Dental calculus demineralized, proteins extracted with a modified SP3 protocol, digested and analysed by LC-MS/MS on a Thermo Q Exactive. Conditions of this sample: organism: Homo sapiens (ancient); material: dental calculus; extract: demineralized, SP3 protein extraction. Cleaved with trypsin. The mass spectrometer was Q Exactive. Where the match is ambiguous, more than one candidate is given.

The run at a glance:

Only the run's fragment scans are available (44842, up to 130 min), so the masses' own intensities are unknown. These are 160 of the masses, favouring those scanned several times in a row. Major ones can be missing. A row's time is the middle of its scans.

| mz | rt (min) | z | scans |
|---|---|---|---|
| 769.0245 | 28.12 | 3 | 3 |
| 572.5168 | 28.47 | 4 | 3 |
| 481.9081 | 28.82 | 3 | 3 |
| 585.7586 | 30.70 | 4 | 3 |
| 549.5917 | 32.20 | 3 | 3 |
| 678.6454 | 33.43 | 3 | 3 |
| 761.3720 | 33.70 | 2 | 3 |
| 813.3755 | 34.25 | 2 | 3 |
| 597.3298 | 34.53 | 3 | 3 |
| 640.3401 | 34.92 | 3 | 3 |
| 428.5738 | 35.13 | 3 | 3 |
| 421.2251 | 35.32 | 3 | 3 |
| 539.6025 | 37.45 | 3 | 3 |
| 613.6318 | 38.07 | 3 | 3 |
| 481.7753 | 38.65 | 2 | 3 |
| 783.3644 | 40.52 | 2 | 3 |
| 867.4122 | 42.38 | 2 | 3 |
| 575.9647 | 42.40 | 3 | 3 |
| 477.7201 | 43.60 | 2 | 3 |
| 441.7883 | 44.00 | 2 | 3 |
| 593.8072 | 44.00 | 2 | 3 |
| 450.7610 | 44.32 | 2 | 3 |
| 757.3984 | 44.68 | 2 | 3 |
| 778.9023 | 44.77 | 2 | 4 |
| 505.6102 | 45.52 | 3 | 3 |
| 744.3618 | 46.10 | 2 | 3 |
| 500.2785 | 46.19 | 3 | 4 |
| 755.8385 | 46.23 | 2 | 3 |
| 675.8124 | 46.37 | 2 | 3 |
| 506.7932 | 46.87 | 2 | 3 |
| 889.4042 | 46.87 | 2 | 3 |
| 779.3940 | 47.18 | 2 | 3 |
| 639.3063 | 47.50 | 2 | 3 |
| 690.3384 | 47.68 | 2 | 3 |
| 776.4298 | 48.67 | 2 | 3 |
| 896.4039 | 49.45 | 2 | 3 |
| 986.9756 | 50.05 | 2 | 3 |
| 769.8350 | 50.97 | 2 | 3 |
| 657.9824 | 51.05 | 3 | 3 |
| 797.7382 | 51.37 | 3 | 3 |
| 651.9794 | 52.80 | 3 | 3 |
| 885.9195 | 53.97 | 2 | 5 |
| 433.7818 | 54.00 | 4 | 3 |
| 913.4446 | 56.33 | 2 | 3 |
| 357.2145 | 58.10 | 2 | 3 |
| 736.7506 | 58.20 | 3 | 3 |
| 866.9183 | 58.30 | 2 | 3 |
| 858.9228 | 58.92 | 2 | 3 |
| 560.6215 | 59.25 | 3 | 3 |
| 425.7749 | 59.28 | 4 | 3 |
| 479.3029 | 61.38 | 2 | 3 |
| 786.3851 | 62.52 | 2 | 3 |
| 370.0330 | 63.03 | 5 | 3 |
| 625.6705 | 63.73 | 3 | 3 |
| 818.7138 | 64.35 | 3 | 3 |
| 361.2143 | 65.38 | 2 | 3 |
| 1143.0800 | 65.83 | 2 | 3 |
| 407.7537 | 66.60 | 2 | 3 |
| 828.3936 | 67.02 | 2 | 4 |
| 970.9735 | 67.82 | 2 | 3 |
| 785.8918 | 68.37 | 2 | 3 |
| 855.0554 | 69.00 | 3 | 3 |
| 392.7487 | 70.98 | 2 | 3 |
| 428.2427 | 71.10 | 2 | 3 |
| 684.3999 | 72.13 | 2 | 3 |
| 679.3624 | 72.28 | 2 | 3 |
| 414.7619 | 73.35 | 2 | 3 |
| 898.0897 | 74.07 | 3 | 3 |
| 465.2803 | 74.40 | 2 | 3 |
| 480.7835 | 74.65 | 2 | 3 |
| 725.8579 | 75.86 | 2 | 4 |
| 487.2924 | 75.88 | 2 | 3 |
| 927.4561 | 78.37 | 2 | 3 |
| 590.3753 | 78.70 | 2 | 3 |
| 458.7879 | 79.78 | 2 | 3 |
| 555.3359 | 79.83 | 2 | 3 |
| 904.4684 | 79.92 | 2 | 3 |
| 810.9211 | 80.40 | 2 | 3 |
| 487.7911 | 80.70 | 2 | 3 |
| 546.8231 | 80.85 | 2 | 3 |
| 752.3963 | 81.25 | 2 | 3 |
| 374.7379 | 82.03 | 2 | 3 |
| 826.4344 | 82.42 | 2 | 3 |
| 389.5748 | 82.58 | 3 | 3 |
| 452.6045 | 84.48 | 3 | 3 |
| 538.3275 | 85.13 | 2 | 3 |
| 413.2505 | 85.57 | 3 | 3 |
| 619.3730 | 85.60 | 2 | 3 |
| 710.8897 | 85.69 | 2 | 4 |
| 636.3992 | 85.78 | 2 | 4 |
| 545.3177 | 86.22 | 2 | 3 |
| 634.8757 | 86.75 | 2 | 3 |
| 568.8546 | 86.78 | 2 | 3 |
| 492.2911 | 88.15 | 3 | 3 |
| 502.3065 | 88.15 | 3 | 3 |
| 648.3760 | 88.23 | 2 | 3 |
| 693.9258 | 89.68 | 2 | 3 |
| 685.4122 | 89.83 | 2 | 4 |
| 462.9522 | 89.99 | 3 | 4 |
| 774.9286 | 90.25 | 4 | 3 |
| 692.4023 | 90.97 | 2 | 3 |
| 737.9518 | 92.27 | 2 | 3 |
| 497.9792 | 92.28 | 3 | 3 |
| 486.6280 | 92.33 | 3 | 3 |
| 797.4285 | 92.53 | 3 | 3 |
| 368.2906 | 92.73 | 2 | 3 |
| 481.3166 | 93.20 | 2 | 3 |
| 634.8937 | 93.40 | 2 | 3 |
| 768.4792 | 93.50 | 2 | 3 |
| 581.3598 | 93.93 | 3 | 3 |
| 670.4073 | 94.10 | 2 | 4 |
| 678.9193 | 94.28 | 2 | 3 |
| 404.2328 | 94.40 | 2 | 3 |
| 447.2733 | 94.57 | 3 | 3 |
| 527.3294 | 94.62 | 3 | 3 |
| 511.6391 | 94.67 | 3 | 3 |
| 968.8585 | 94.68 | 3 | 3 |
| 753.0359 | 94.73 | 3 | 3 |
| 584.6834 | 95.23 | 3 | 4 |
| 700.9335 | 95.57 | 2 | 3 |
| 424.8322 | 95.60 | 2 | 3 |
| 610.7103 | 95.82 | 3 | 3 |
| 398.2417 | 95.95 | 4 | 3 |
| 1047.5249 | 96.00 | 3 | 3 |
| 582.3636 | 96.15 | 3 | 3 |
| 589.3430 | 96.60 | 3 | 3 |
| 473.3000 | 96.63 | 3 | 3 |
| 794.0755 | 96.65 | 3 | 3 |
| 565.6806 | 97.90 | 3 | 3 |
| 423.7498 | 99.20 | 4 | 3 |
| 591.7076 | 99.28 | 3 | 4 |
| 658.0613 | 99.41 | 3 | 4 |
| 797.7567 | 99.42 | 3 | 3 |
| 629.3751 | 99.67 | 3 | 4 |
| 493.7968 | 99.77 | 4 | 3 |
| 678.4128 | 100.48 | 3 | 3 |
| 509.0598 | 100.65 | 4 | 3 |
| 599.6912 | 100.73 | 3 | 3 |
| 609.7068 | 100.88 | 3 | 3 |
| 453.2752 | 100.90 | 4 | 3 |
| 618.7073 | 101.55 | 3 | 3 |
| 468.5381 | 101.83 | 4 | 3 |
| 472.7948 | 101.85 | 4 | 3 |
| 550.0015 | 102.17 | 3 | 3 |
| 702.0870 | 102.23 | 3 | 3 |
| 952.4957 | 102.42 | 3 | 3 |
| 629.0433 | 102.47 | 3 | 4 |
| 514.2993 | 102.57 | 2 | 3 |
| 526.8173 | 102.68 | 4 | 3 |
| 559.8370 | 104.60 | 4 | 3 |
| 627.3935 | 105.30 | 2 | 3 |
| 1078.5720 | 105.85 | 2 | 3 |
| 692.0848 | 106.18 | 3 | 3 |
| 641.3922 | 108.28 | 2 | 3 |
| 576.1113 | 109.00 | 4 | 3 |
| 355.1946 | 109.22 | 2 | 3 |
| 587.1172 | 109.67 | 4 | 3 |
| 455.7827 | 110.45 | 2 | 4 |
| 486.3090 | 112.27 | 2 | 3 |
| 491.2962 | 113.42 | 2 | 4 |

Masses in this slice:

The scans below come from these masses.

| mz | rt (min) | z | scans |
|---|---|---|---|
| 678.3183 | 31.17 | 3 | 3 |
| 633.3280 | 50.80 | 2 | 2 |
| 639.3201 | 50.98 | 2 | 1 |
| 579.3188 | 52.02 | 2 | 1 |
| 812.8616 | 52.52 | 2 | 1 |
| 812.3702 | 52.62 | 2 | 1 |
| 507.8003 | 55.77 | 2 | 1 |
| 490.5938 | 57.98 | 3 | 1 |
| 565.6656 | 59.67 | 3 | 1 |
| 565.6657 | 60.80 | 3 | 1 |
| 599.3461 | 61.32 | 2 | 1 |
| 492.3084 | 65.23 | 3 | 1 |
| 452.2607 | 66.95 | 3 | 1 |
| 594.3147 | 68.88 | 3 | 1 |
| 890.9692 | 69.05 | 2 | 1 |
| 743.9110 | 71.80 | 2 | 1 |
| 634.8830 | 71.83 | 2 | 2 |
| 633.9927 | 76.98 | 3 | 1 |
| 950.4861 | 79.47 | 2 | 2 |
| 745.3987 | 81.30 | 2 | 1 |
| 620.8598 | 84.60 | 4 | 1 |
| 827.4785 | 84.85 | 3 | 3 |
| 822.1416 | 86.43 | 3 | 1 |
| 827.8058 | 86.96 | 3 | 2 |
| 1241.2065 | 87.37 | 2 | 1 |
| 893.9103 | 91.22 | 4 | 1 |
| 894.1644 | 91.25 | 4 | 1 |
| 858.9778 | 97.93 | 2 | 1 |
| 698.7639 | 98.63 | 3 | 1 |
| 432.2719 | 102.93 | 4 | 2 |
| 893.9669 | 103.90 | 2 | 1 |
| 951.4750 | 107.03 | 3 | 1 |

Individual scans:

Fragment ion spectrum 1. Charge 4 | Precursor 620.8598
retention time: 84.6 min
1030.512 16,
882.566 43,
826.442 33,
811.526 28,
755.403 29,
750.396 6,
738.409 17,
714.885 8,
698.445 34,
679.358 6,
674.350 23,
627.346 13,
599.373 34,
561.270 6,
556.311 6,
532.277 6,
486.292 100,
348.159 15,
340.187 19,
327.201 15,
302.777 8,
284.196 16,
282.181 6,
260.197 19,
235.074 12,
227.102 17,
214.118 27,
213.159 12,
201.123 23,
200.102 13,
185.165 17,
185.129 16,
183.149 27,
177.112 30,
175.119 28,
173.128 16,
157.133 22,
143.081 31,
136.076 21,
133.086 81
Match: AAALSM(ox)IPTKTGAAQAVALVIPELK (0.99)
Peak assignments:
143.081: b2
157.133: int AL-28
173.128: int LS-28
185.129: int AL
185.165: int LV-28
200.102: int AQ
201.123: int LS
213.159: int LV
214.118: b3
227.102: int PE
235.074: int SM(ox)
260.197: y2
284.196: int VAL
327.201: b4
340.187: int IPE
348.159: int LSM(ox)
486.292: y4
556.311: int PTKTGA
561.270: b6
599.373: y5
674.350: b7
698.445: y6
714.885: b15^2
750.396: b16^2
811.526: y7
826.442: b18-18^2
882.566: y8

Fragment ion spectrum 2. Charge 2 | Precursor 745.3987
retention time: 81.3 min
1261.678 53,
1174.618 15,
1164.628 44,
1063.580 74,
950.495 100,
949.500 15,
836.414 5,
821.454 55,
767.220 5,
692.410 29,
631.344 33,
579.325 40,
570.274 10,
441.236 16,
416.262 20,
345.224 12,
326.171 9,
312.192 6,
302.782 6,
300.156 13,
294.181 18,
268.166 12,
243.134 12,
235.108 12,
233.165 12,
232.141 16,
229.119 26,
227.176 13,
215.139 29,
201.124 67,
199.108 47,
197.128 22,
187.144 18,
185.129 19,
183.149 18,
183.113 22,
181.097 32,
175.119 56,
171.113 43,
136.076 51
Match: EVPTIEQ(deam)LYALGR (0.99)
Peak assignments:
136.076: imm. Y
171.113: int LG
175.119: y1
181.097: int PT-18
185.129: int AL
187.144: int TI-28
197.128: int VP
199.108: int PT
201.124: a2
215.139: int TI
229.119: b2
232.141: y2
235.108: int YA
243.134: int IE
294.181: int PTI-18
312.192: int PTI
326.171: b3
345.224: y3
416.262: y4
441.236: int PTIE
570.274: int PTIEQ(deam)
579.325: y5
631.344: y11^2
692.410: y6
821.454: y7
950.495: y8
1063.580: y9
1164.628: y10
1261.678: y11

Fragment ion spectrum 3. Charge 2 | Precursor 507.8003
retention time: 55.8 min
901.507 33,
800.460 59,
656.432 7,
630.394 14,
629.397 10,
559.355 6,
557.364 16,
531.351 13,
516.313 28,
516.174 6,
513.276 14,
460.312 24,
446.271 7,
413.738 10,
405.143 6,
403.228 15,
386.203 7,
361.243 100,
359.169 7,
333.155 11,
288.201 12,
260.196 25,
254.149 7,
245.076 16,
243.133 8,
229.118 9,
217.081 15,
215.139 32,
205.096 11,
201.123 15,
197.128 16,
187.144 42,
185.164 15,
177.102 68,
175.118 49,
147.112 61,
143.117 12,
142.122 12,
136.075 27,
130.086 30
Match: LTGNILLDR (0.95)
Peak assignments:
175.118: y1
187.144: a2
197.128: b2-18
215.139: b2
254.149: b3-18
386.203: b4
403.228: y3
516.313: y4
629.397: y5
800.460: y7
901.507: y8

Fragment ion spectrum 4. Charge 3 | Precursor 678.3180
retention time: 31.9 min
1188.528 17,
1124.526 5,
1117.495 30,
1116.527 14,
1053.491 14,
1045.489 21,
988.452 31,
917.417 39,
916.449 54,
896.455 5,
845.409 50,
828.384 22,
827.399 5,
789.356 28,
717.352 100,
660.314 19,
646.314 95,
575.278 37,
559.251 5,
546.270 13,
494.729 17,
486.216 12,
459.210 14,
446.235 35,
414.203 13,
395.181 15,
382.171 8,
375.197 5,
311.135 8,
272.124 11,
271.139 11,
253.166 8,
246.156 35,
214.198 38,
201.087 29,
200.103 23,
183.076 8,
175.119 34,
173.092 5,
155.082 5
Match: MEEEERLAEQQRAEER (0.90)
Peak assignments:
175.119: y1
459.210: b7^2
486.216: b8-17^2
494.729: b8^2
559.251: b9^2
917.417: b7
988.452: b8
1116.527: y9
1117.495: b9

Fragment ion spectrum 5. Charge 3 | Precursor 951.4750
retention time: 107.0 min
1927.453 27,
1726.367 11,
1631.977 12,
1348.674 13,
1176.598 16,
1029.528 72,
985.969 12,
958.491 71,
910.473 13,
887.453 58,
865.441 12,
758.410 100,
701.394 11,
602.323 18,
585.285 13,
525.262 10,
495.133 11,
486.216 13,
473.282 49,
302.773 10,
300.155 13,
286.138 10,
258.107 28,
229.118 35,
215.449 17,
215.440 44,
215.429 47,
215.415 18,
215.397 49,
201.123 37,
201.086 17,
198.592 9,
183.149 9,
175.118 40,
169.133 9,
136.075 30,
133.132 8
Match: DLAEGVYDGLTLGAEATFAAEGVEGQLR (0.99)
Peak assignments:
136.075: imm. Y
175.118: y1
201.086: int AE
201.123: a2
229.118: b2
258.107: int AEG
286.138: int EGV
300.155: b3
473.282: y4
486.216: b5
585.285: b6
602.323: y5
701.394: y6
758.410: y7
887.453: y8
958.491: y9
1029.528: y10
1176.598: y11
1348.674: y13

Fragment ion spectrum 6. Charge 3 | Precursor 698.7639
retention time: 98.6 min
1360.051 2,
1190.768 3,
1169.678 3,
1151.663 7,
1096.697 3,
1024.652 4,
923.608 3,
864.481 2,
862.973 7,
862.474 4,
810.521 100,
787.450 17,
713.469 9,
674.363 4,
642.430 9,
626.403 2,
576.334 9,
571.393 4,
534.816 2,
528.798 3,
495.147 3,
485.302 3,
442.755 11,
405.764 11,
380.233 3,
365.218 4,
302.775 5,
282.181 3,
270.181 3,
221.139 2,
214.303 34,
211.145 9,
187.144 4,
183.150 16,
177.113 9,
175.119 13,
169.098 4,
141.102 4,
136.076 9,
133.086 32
Match: LGRSLM(ox)LPIATLPAAGLLLR via the M+2 peak (0.99)
Peak assignments:
141.102: int PA-28
169.098: int PA
175.119: y1
183.150: int LP-28
211.145: int LP
282.181: int PIA
405.764: y8^2
442.755: b8^2
534.816: b10^2
571.393: y5
576.334: b11-18^2
642.430: y6
674.363: b6
713.469: y7
787.450: b7
810.521: y8
923.608: y9
1024.652: y10
1151.663: b11-18
1169.678: b11
1190.768: y12-18

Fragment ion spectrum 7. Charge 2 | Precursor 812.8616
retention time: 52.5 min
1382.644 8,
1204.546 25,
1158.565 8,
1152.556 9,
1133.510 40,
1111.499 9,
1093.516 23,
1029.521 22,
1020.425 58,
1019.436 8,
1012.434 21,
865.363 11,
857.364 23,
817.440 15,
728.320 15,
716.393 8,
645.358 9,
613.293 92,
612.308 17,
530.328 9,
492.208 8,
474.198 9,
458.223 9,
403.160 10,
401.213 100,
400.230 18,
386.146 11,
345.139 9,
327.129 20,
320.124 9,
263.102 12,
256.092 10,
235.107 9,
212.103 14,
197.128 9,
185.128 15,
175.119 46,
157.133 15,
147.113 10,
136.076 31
Match: FDGTALYEDPDPQ(deam)R (0.98)
Peak assignments:
136.076: imm. Y
157.133: int AL-28
175.119: y1
185.128: int AL
235.107: a2
263.102: b2
320.124: b3
345.139: int DGTA
401.213: y3
403.160: b4-18
474.198: b5-18
492.208: b5
613.293: y5
728.320: y6
857.364: y7
1012.434: b9
1020.425: y8
1133.510: y9
1204.546: y10

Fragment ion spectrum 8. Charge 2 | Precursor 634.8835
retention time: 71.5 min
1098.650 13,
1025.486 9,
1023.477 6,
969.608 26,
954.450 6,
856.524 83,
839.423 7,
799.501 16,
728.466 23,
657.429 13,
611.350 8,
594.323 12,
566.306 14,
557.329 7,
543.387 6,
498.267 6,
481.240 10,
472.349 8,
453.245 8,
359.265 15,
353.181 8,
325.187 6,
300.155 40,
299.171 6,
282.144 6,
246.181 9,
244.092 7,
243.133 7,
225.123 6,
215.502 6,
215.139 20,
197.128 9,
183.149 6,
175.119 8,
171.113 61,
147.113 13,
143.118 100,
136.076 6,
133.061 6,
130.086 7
Match: GIELGAANALLVK (0.99)
Peak assignments:
130.086: y1-17
143.118: a2
147.113: y1
171.113: b2
215.139: int IE-28
225.123: int IE-18
243.133: int IE
246.181: y2
282.144: b3-18
299.171: int NAL
300.155: b3
359.265: y3
472.349: y4
543.387: y5
594.323: b7-18
657.429: y6
728.466: y7
799.501: y8
856.524: y9
969.608: y10
1098.650: y11

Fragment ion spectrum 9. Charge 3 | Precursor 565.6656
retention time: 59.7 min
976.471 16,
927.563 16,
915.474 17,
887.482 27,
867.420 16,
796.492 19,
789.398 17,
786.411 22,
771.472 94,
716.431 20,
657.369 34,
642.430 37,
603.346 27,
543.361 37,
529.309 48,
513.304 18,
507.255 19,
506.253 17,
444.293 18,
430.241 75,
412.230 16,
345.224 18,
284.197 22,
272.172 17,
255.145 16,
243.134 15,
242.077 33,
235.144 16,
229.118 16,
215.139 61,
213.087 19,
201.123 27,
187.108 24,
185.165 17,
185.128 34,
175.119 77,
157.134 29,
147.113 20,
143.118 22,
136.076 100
Match: IAVLKDGVLQ(deam)QVGTPR (0.95)
Peak assignments:
157.134: a2
175.119: y1
185.128: b2
255.145: y2-17
272.172: y2
284.197: b3
412.230: y4-18
430.241: y4
529.309: y5
657.369: y6
786.411: y7
796.492: b8

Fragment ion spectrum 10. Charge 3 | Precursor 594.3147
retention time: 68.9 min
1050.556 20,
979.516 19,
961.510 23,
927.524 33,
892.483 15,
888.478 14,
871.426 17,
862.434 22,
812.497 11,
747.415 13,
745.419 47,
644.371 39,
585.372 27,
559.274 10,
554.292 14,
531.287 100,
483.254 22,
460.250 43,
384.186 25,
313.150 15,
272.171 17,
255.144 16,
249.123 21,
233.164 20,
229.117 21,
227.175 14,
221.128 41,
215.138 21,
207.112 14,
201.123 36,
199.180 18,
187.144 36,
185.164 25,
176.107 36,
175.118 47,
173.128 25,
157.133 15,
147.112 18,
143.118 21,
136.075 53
Match: FTPSGAAVASFTIASTPR (0.99)
Peak assignments:
175.118: y1
187.144: int TI-28
215.138: int TI
221.128: a2
249.123: b2
255.144: y2-17
272.171: y2
313.150: int PSGA
384.186: int PSGAA
460.250: y4
483.254: int PSGAAV
531.287: y5
644.371: y6
745.419: y7
871.426: b10-18
892.483: y8
961.510: y9-18
979.516: y9
1050.556: y10

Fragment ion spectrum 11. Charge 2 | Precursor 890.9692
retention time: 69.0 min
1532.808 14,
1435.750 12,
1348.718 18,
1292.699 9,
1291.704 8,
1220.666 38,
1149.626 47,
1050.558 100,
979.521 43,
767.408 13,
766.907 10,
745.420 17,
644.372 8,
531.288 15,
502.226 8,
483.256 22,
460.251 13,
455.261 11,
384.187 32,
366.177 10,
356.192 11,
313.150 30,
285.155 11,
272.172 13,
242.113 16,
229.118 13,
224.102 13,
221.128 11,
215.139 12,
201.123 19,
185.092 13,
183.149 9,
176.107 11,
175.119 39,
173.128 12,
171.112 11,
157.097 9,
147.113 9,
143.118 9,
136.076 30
Same neutral mass as scan 10, at another charge and at about the same time. Shared peaks include that scan's y1, y2, y4, y5, y6, y7, y9 and y10.
Match: FTPSGAAVASFTIASTPR (0.99)
Peak assignments:
143.118: int AV-28
157.097: int PS-28
171.112: int AV
175.119: y1
185.092: int PS
215.139: int TI
221.128: a2
224.102: int PSG-18
242.113: int PSG
272.172: y2
313.150: int PSGA
356.192: y3-17
384.187: int PSGAA
460.251: y4
483.256: int PSGAAV
531.288: y5
644.372: y6
745.420: y7
766.907: y16^2
767.408: y16^2 isotope
979.521: y9
1050.558: y10
1149.626: y11
1220.666: y12
1291.704: y13
1292.699: y13 isotope
1348.718: y14
1435.750: y15
1532.808: y16

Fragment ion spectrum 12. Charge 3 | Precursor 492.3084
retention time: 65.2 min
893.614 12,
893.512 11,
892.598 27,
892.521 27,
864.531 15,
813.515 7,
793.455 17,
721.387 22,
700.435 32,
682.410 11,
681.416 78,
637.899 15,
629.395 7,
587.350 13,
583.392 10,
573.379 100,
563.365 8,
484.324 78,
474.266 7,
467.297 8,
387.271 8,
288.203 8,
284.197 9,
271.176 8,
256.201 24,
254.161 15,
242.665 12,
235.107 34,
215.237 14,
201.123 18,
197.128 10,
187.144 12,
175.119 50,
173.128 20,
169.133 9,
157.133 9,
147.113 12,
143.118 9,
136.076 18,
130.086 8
Match: LSEPRPIVVPVLR (0.99)
Peak assignments:
169.133: int VP-28
173.128: a2
175.119: y1
197.128: int VP
201.123: b2
242.665: y4^2
254.161: int PR
271.176: y2-17
288.203: y2
387.271: y3
467.297: y4-17
484.324: y4
563.365: int PRPIV
573.379: y10^2
583.392: y5
637.899: y11^2
681.416: y12^2
793.455: b7
864.531: a8
892.521: b8
892.598: y8

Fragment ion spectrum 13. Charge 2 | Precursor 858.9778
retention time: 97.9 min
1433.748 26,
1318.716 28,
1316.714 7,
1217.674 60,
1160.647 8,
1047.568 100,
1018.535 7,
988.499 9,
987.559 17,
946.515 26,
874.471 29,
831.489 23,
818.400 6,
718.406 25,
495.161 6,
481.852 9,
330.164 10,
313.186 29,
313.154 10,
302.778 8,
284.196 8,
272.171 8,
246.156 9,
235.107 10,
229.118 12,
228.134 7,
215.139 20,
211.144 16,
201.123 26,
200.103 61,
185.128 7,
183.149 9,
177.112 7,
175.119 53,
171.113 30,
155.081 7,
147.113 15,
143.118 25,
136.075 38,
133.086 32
Match: GLLDTGITN(deam)ISTELLR (0.99)
Peak assignments:
143.118: a2
171.113: b2
175.119: y1
201.123: int IS
215.139: int IT
229.118: int LD
284.196: b3
330.164: int LDT
718.406: y6
831.489: y7
946.515: y8
1047.568: y9
1160.647: y10
1217.674: y11
1318.716: y12
1433.748: y13

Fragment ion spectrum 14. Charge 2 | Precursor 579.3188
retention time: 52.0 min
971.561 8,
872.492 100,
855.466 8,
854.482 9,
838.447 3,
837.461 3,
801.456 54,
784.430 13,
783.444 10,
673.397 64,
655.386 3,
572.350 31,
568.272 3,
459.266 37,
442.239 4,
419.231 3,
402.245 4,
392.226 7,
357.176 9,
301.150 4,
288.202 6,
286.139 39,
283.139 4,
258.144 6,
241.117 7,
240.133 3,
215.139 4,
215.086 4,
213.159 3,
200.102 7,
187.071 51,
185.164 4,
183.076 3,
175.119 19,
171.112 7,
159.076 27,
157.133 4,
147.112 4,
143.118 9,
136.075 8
Match: DAVAQTIGNLR (0.99)
Peak assignments:
143.118: int AV-28
159.076: a2
171.112: int AV
175.119: y1
187.071: b2
200.102: int AQ
215.139: int TI
258.144: a3
283.139: int AQT-18
286.139: b3
288.202: y2
301.150: int AQT
357.176: b4
392.226: y7-18^2
402.245: y3
442.239: y4-17
459.266: y4
568.272: b6-18
572.350: y5
655.386: y6-18
673.397: y6
783.444: y7-18
784.430: y7-17
801.456: y7
854.482: y8-18
855.466: y8-17
872.492: y8
971.561: y9

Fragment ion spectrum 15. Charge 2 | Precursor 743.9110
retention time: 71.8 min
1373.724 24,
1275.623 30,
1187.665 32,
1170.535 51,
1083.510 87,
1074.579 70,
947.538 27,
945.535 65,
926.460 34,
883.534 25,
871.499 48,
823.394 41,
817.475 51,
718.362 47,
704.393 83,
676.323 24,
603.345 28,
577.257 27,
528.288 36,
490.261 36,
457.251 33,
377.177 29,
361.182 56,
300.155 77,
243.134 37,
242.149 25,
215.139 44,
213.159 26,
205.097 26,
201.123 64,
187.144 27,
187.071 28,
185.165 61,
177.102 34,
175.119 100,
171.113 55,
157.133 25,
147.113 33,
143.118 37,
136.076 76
Match: IGELEQLTIISRD (0.99)
Peak assignments:
143.118: a2
171.113: b2
300.155: b3
377.177: y3
490.261: y4
603.345: y5
704.393: y6
817.475: y7
945.535: y8
1074.579: y9
1187.665: y10
1373.724: y12

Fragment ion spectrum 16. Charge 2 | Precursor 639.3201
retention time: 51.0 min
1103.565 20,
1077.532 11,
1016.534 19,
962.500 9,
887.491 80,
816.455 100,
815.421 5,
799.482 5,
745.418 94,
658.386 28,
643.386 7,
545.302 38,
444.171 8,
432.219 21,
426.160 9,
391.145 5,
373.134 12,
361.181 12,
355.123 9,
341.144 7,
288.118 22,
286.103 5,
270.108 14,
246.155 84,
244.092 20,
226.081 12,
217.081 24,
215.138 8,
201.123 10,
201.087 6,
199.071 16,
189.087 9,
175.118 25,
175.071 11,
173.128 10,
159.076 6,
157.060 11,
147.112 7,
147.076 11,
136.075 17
Match: SSSEAATLVADAR (0.98)
Peak assignments:
147.076: a2
157.060: b2-18
175.071: b2
175.118: y1
189.087: int SE-28
199.071: int SE-18
201.087: int EA
215.138: int TL
217.081: int SE
244.092: b3-18
246.155: y2
270.108: int SEA-18
288.118: int SEA
361.181: y3
373.134: b4-18
391.145: b4
432.219: y4
444.171: b5-18
745.418: y7
816.455: y8
887.491: y9
1016.534: y10
1103.565: y11

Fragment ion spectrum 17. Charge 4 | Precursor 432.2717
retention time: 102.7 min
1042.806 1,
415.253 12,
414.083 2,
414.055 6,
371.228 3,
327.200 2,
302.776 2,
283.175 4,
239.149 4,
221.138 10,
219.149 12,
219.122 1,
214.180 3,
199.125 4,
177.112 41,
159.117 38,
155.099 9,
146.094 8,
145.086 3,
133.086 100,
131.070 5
Match: none found

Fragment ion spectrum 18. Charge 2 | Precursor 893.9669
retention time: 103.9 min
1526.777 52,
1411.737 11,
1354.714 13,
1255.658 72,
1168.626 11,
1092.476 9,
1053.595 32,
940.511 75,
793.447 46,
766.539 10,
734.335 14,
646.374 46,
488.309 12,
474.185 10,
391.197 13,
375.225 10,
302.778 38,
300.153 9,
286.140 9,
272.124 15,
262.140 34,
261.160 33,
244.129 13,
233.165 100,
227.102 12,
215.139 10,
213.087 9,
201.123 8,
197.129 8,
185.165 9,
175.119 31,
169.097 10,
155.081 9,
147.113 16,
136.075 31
Match: unidentified

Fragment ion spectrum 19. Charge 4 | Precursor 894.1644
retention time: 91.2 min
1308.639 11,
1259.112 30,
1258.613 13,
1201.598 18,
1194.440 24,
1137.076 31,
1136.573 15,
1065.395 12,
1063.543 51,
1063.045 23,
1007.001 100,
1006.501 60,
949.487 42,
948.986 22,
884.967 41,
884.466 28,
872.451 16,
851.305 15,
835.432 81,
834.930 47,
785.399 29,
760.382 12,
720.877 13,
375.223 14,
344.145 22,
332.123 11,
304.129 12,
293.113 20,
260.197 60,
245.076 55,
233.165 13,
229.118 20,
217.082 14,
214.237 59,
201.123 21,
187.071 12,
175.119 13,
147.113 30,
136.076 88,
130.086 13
Match: EGYEQDEVDEFLDEVVEAM(ox)RQLEAENVELK via the M+2 peak (0.50); alternatively EGYEQDEVDEFLDEVVEAM(ox)RQLEAEN(deam)VELK via the M+1 peak (0.05)
The 1 Da shift has two readings: isotope or deamidation.
Peak assignments for the leading candidate:
130.086: y1-17
136.076: imm. Y
147.113: y1
187.071: b2
260.197: y2
332.123: b3-18
344.145: int DEV
785.399: y7-17
851.305: b7
1065.395: b9
1194.440: b10

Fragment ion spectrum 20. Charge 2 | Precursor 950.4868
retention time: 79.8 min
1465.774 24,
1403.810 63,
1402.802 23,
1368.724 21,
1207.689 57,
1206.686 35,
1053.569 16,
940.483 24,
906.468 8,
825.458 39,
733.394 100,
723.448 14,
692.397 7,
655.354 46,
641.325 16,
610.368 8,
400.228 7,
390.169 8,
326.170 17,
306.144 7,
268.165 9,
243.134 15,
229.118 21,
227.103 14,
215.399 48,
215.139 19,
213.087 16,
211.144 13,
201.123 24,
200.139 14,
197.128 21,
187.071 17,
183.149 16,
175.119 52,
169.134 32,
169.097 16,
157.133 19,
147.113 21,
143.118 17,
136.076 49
Match: EGFTPPAFLDAVPSAPAGR (0.99)
Peak assignments:
175.119: y1
187.071: b2
268.165: int AVP
306.144: a3
400.228: y4
641.325: int PPAFLD
655.354: y7
733.394: y15^2
825.458: y9
940.483: y10
1053.569: y11
1368.724: y14
1465.774: y15

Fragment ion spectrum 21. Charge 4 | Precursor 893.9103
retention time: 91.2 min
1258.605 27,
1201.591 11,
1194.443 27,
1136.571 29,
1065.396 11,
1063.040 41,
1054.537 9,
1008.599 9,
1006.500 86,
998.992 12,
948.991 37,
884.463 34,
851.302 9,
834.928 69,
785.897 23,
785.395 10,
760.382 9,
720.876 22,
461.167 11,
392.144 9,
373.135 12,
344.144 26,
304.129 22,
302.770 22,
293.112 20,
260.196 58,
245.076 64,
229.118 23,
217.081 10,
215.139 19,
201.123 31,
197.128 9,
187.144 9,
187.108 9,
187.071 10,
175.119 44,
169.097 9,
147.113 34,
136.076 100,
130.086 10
Match: EGYEQDEVDEFLDEVVEAM(ox)RQLEAEN(deam)VELK (0.30); alternatively EGYEQDEVDEFLDEVVEAM(ox)RQLEAENVELK via the M+1 peak (0.15); alternatively EGYEQDEVDEFLDEVVEAM(ox)RQ(deam)LEAENVELK (0.10)
The 1 Da shift has two readings: isotope or deamidation.
Peak assignments for the leading candidate:
130.086: y1-17
136.076: imm. Y
147.113: y1
187.071: b2
260.196: y2
344.144: int DEV
373.135: int EQD
392.144: int DEF
461.167: b4-18
851.302: b7
1065.396: b9
1194.443: b10

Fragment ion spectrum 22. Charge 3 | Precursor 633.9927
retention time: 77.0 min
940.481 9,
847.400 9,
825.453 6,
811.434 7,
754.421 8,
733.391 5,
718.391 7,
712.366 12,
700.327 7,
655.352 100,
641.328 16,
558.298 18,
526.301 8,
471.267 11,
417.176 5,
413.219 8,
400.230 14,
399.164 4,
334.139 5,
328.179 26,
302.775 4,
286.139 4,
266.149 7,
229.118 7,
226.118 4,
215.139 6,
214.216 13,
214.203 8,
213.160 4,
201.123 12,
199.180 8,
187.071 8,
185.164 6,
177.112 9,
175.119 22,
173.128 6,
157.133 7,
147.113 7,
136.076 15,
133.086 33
The same neutral mass as scan 20, at another charge, but 3 min earlier. Shared peaks include scan 20's b2, y1, y4, y7, y9, y10 and y15^2.
Match: EGFTPPAFLDAVPSAPAGR (0.99)
Peak assignments:
175.119: y1
187.071: b2
201.123: int LD-28
226.118: int PAG
229.118: int LD
266.149: int PPA
286.139: int DAV
328.179: y7^2
334.139: b3
400.230: y4
413.219: int PPAF
417.176: b4-18
471.267: y5
526.301: int PPAFL
558.298: y6
641.328: int PPAFLD
655.352: y7
700.327: b7
733.391: y15^2
754.421: y8
825.453: y9
847.400: b8
940.481: y10

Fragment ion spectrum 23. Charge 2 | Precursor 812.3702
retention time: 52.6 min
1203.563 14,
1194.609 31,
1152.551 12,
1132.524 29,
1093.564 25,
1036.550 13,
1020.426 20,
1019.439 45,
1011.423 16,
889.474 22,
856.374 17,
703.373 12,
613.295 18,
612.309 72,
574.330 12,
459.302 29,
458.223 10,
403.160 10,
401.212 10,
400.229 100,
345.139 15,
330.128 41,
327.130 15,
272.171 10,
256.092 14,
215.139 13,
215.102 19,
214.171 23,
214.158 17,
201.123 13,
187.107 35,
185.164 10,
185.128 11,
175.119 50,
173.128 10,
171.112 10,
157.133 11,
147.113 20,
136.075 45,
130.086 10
Against scan 7, this peptide measures about 0.98 Da lighter. The peaks in common include that scan's y1. Moved by the same mass: scan 7's y3 to 400.229, y5 to 612.309, y7 to 856.374, y8 to 1019.439, y9 to 1132.524.
Match: FDGTALYEDPDPQR (0.99)
Peak assignments:
136.075: imm. Y
157.133: int AL-28
175.119: y1
185.128: int AL
345.139: int DGTA
400.229: y3
403.160: b4-18
612.309: y5
856.374: y7
1019.439: y8
1132.524: y9
1203.563: y10

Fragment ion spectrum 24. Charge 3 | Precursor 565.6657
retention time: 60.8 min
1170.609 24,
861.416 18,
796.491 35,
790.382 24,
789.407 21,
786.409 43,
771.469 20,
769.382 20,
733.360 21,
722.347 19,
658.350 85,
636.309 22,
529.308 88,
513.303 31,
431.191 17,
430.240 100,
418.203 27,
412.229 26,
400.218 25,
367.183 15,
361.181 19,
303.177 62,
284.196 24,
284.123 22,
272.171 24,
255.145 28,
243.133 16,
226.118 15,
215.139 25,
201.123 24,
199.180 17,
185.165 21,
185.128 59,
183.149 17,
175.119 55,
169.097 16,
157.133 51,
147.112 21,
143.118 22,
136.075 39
Same precursor as scan 9. A modification may sit on another residue here, which would move the fragments between the two sites. The peaks in common include scan 9's b2, b3, b8, y1, y2, y4, y5 and y7.
Match: IAVLKDGVLQQ(deam)VGTPR (0.99)
Peak assignments:
157.133: a2
175.119: y1
185.128: b2
255.145: y2-17
272.171: y2
284.196: b3
400.218: int KDGV
412.229: y4-18
430.240: y4
529.308: y5
658.350: y6
769.382: y7-17
786.409: y7
796.491: b8
1170.609: y11

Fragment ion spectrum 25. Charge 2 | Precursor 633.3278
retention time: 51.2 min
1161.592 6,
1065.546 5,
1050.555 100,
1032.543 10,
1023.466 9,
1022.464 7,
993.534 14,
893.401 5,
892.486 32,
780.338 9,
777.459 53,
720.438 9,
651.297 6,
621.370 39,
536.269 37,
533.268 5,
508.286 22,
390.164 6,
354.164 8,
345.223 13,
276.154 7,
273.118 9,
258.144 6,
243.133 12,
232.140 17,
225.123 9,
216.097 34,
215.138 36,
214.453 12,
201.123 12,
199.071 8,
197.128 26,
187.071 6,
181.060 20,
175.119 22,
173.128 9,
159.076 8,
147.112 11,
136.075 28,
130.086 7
Match: SQGTDGVLYIGR (0.99)
Peak assignments:
136.075: imm. Y
159.076: int GT
175.119: y1
199.071: b2-17
216.097: b2
232.140: y2
273.118: b3
345.223: y3
508.286: y4
621.370: y5
720.438: y6
777.459: y7
892.486: y8
993.534: y9
1032.543: y10-18
1050.555: y10
1161.592: y11-17

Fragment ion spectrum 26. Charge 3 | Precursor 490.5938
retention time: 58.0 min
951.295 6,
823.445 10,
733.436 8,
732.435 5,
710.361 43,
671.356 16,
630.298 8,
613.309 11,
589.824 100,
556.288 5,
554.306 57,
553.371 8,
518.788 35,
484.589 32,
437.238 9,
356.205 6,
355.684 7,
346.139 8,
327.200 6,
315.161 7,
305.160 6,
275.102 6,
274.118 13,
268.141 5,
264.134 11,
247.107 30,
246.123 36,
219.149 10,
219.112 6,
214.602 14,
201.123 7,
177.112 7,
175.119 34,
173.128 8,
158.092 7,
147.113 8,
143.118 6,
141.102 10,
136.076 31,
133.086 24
Match: QYAAGRIPGSFFR (0.99)
Peak assignments:
136.076: imm. Y
158.092: y1-17
175.119: y1
264.134: a2
274.118: b2-18
275.102: b2-17
305.160: y2-17
315.161: b6-18^2
346.139: b3-17
355.684: y6^2
356.205: int AAGR
484.589: p-18^3
518.788: y9^2
554.306: y10^2
556.288: y4
589.824: y11^2
613.309: y5
630.298: b6-17
671.356: y12^2
710.361: y6
823.445: y7

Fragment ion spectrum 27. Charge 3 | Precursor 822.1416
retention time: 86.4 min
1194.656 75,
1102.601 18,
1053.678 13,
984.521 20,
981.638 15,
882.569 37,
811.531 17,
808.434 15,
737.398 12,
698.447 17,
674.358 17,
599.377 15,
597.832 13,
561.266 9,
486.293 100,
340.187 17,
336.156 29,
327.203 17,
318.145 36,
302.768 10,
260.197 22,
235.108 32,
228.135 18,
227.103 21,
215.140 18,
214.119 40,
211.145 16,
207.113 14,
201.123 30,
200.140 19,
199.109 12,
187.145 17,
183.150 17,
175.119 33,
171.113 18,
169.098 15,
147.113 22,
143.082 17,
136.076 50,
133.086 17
Compared with scan 1, this peptide measures about 16.01 Da lighter. Shared peaks include scan 1's b3, b4, y2, y4, y5, y6, y7 and y8.
Match: AAALSMIPTKTGAAQAVALVIPELK (0.90)
Peak assignments:
143.082: b2
147.113: y1
214.119: b3
260.197: y2
327.203: b4
340.187: int IPE
486.293: y4
599.377: y5
698.447: y6
737.398: b8-18
811.531: y7
882.569: y8
981.638: y9

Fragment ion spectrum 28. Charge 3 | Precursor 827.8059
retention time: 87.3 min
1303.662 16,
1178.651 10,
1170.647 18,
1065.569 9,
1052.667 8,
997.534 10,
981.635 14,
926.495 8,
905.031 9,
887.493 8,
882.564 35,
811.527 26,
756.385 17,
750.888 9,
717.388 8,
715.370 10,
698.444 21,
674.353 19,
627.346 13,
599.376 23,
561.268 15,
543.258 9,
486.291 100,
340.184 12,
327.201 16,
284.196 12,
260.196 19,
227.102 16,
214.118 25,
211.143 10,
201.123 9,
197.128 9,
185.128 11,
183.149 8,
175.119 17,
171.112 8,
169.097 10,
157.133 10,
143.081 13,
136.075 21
Against scan 1, the neutral mass is about 0.99 Da heavier. Shared peaks include scan 1's b6, b7, y2, y4, y5, y6, y7 and y8. Moved by the same mass, divided by the ion's charge: that scan's b15^2 to 715.370, b16^2 to 750.888.
Match: AAALSM(ox)IPTKTGAAQ(deam)AVALVIPELK (0.75)
Peak assignments:
143.081: b2
157.133: int AL-28
171.112: int AV
183.149: int IP-28
185.128: int AL
201.123: int LS
211.143: int IP
214.118: b3
227.102: int PE
260.196: y2
284.196: int VAL
327.201: b4
340.184: int IPE
486.291: y4
543.258: b6-18
561.268: b6
599.376: y5
674.353: b7
698.444: y6
715.370: b15^2
750.888: b16^2
811.527: y7
882.564: y8
981.635: y9
1052.667: y10

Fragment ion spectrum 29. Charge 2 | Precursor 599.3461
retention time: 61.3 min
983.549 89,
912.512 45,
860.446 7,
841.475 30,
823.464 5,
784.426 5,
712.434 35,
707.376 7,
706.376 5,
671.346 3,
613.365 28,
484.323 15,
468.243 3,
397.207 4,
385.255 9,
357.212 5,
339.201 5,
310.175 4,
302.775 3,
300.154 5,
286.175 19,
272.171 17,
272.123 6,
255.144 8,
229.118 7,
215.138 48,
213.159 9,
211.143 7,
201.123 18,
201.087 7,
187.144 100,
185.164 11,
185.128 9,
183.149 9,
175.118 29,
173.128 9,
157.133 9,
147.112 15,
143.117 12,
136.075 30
Match: TLAAEVEVLPR (0.99)
Peak assignments:
157.133: int LA-28
175.118: y1
183.149: int LP-28
185.128: int LA
185.164: int VL-28
187.144: a2
201.087: int AE
201.123: int EV-28
211.143: int LP
213.159: int VL
215.138: b2
229.118: int EV
255.144: y2-17
272.123: int AAE
272.171: y2
286.175: b3
300.154: int AEV
339.201: b4-18
357.212: b4
385.255: y3
468.243: b5-18
484.323: y4
613.365: y5
712.434: y6
823.464: y7-18
841.475: y7
912.512: y8
983.549: y9

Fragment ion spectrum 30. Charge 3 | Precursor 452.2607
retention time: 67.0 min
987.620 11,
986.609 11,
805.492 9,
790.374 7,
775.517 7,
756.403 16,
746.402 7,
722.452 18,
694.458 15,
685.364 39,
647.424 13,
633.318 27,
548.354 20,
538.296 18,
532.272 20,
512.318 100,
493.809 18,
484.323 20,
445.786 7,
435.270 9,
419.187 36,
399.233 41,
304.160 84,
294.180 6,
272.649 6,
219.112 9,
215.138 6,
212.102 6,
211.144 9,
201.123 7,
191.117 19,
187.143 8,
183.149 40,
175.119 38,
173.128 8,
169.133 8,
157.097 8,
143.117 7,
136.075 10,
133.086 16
Match: RLELPLTLDER (0.99)
Peak assignments:
175.119: y1
183.149: int LP-28
187.143: int LT-28
191.117: b3-18^2
211.144: int LP
215.138: int LT
304.160: y2
399.233: b3
419.187: y3
484.323: a4
512.318: b4
532.272: y4
633.318: y5
694.458: a6
722.452: b6
746.402: y6
805.492: b7-18

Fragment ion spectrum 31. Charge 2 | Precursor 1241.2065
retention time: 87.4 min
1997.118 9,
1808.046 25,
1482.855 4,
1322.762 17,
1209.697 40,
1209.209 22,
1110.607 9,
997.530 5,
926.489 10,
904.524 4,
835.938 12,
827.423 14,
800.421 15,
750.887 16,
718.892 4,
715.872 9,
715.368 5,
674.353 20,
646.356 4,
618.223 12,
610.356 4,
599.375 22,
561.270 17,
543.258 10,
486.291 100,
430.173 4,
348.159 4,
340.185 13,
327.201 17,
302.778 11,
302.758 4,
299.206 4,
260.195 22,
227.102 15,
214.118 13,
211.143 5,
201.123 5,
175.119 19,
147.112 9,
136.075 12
Compared with scan 1, this peptide measures about 0.99 Da heavier. Recurring here: scan 1's b3, b4, b6, b7, y2, y4 and y5. Shifted by that mass, divided by the ion's charge: that scan's b15^2 to 715.368, b16^2 to 750.887.
Match: AAALSM(ox)IPTKTGAAQ(deam)AVALVIPELK (0.85)
Peak assignments:
147.112: y1
201.123: int LS
211.143: int IP
214.118: b3
227.102: int PE
260.195: y2
299.206: a4
327.201: b4
340.185: int IPE
348.159: int LSM(ox)
486.291: y4
543.258: b6-18
561.270: b6
599.375: y5
610.356: b7-64
646.356: a7
674.353: b7
715.368: b15^2
750.887: b16^2
800.421: b17^2
827.423: b18-17^2
835.938: b18^2
904.524: y18^2
1808.046: y18

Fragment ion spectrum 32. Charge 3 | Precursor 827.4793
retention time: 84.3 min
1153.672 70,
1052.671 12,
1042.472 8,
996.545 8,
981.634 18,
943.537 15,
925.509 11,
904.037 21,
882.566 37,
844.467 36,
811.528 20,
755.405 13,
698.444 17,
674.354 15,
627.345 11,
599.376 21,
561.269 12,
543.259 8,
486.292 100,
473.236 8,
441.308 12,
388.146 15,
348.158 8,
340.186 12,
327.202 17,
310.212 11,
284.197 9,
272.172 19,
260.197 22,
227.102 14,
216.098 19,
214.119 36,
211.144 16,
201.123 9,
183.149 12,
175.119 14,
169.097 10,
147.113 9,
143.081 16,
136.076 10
The same neutral mass as scan 1, at another charge and at about the same time. The peaks in common include scan 1's b6, b7, y2, y4, y5, y6, y7 and y8.
Match: AAALSM(ox)IPTKTGAAQAVALVIPELK (0.99)
Peak assignments:
143.081: b2
147.113: y1
183.149: int IP-28
201.123: int LS
211.144: int IP
214.119: b3
227.102: int PE
260.197: y2
284.197: int VAL
310.212: int VIP
327.202: b4
340.186: int IPE
348.158: int LSM(ox)
486.292: y4
543.259: b6-18
561.269: b6
599.376: y5
674.354: b7
698.444: y6
811.528: y7
882.566: y8
904.037: y18^2
981.634: y9
1052.671: y10

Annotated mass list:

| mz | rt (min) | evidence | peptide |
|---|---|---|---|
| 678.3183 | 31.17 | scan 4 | MEEEERLAEQQRAEER |
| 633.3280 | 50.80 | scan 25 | SQGTDGVLYIGR |
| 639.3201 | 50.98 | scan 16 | SSSEAATLVADAR |
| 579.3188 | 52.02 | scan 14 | DAVAQTIGNLR |
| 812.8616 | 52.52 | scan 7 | FDGTALYEDPDPQ(deam)R |
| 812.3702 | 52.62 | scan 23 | FDGTALYEDPDPQR |
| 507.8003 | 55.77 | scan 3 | LTGNILLDR |
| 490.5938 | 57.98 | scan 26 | QYAAGRIPGSFFR |
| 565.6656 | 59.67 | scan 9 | IAVLKDGVLQ(deam)QVGTPR |
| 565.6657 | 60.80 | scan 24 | IAVLKDGVLQQ(deam)VGTPR |
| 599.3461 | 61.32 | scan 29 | TLAAEVEVLPR |
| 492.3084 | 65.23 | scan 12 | LSEPRPIVVPVLR |
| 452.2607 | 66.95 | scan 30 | RLELPLTLDER |
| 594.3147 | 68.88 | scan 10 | FTPSGAAVASFTIASTPR |
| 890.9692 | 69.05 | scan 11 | FTPSGAAVASFTIASTPR |
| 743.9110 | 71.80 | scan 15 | IGELEQLTIISRD |
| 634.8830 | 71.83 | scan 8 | GIELGAANALLVK |
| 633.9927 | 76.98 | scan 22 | EGFTPPAFLDAVPSAPAGR |
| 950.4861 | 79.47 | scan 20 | EGFTPPAFLDAVPSAPAGR |
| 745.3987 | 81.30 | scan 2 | EVPTIEQ(deam)LYALGR |
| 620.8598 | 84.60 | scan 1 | AAALSM(ox)IPTKTGAAQAVALVIPELK |
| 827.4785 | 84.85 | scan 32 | AAALSM(ox)IPTKTGAAQAVALVIPELK |
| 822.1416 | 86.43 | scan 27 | AAALSMIPTKTGAAQAVALVIPELK |
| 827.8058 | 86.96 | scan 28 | AAALSM(ox)IPTKTGAAQ(deam)AVALVIPELK (uncertain) |
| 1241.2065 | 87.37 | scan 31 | AAALSM(ox)IPTKTGAAQ(deam)AVALVIPELK |
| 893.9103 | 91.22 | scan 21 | EGYEQDEVDEFLDEVVEAM(ox)RQLEAEN(deam)VELK (only a guess) |
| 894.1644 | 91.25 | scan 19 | EGYEQDEVDEFLDEVVEAM(ox)RQLEAENVELK via the M+2 peak (uncertain) |
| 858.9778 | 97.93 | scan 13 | GLLDTGITN(deam)ISTELLR |
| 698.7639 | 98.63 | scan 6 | LGRSLM(ox)LPIATLPAAGLLLR via the M+2 peak |
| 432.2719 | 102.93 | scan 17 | unassigned |
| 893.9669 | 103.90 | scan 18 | unassigned |
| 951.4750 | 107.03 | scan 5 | DLAEGVYDGLTLGAEATFAAEGVEGQLR |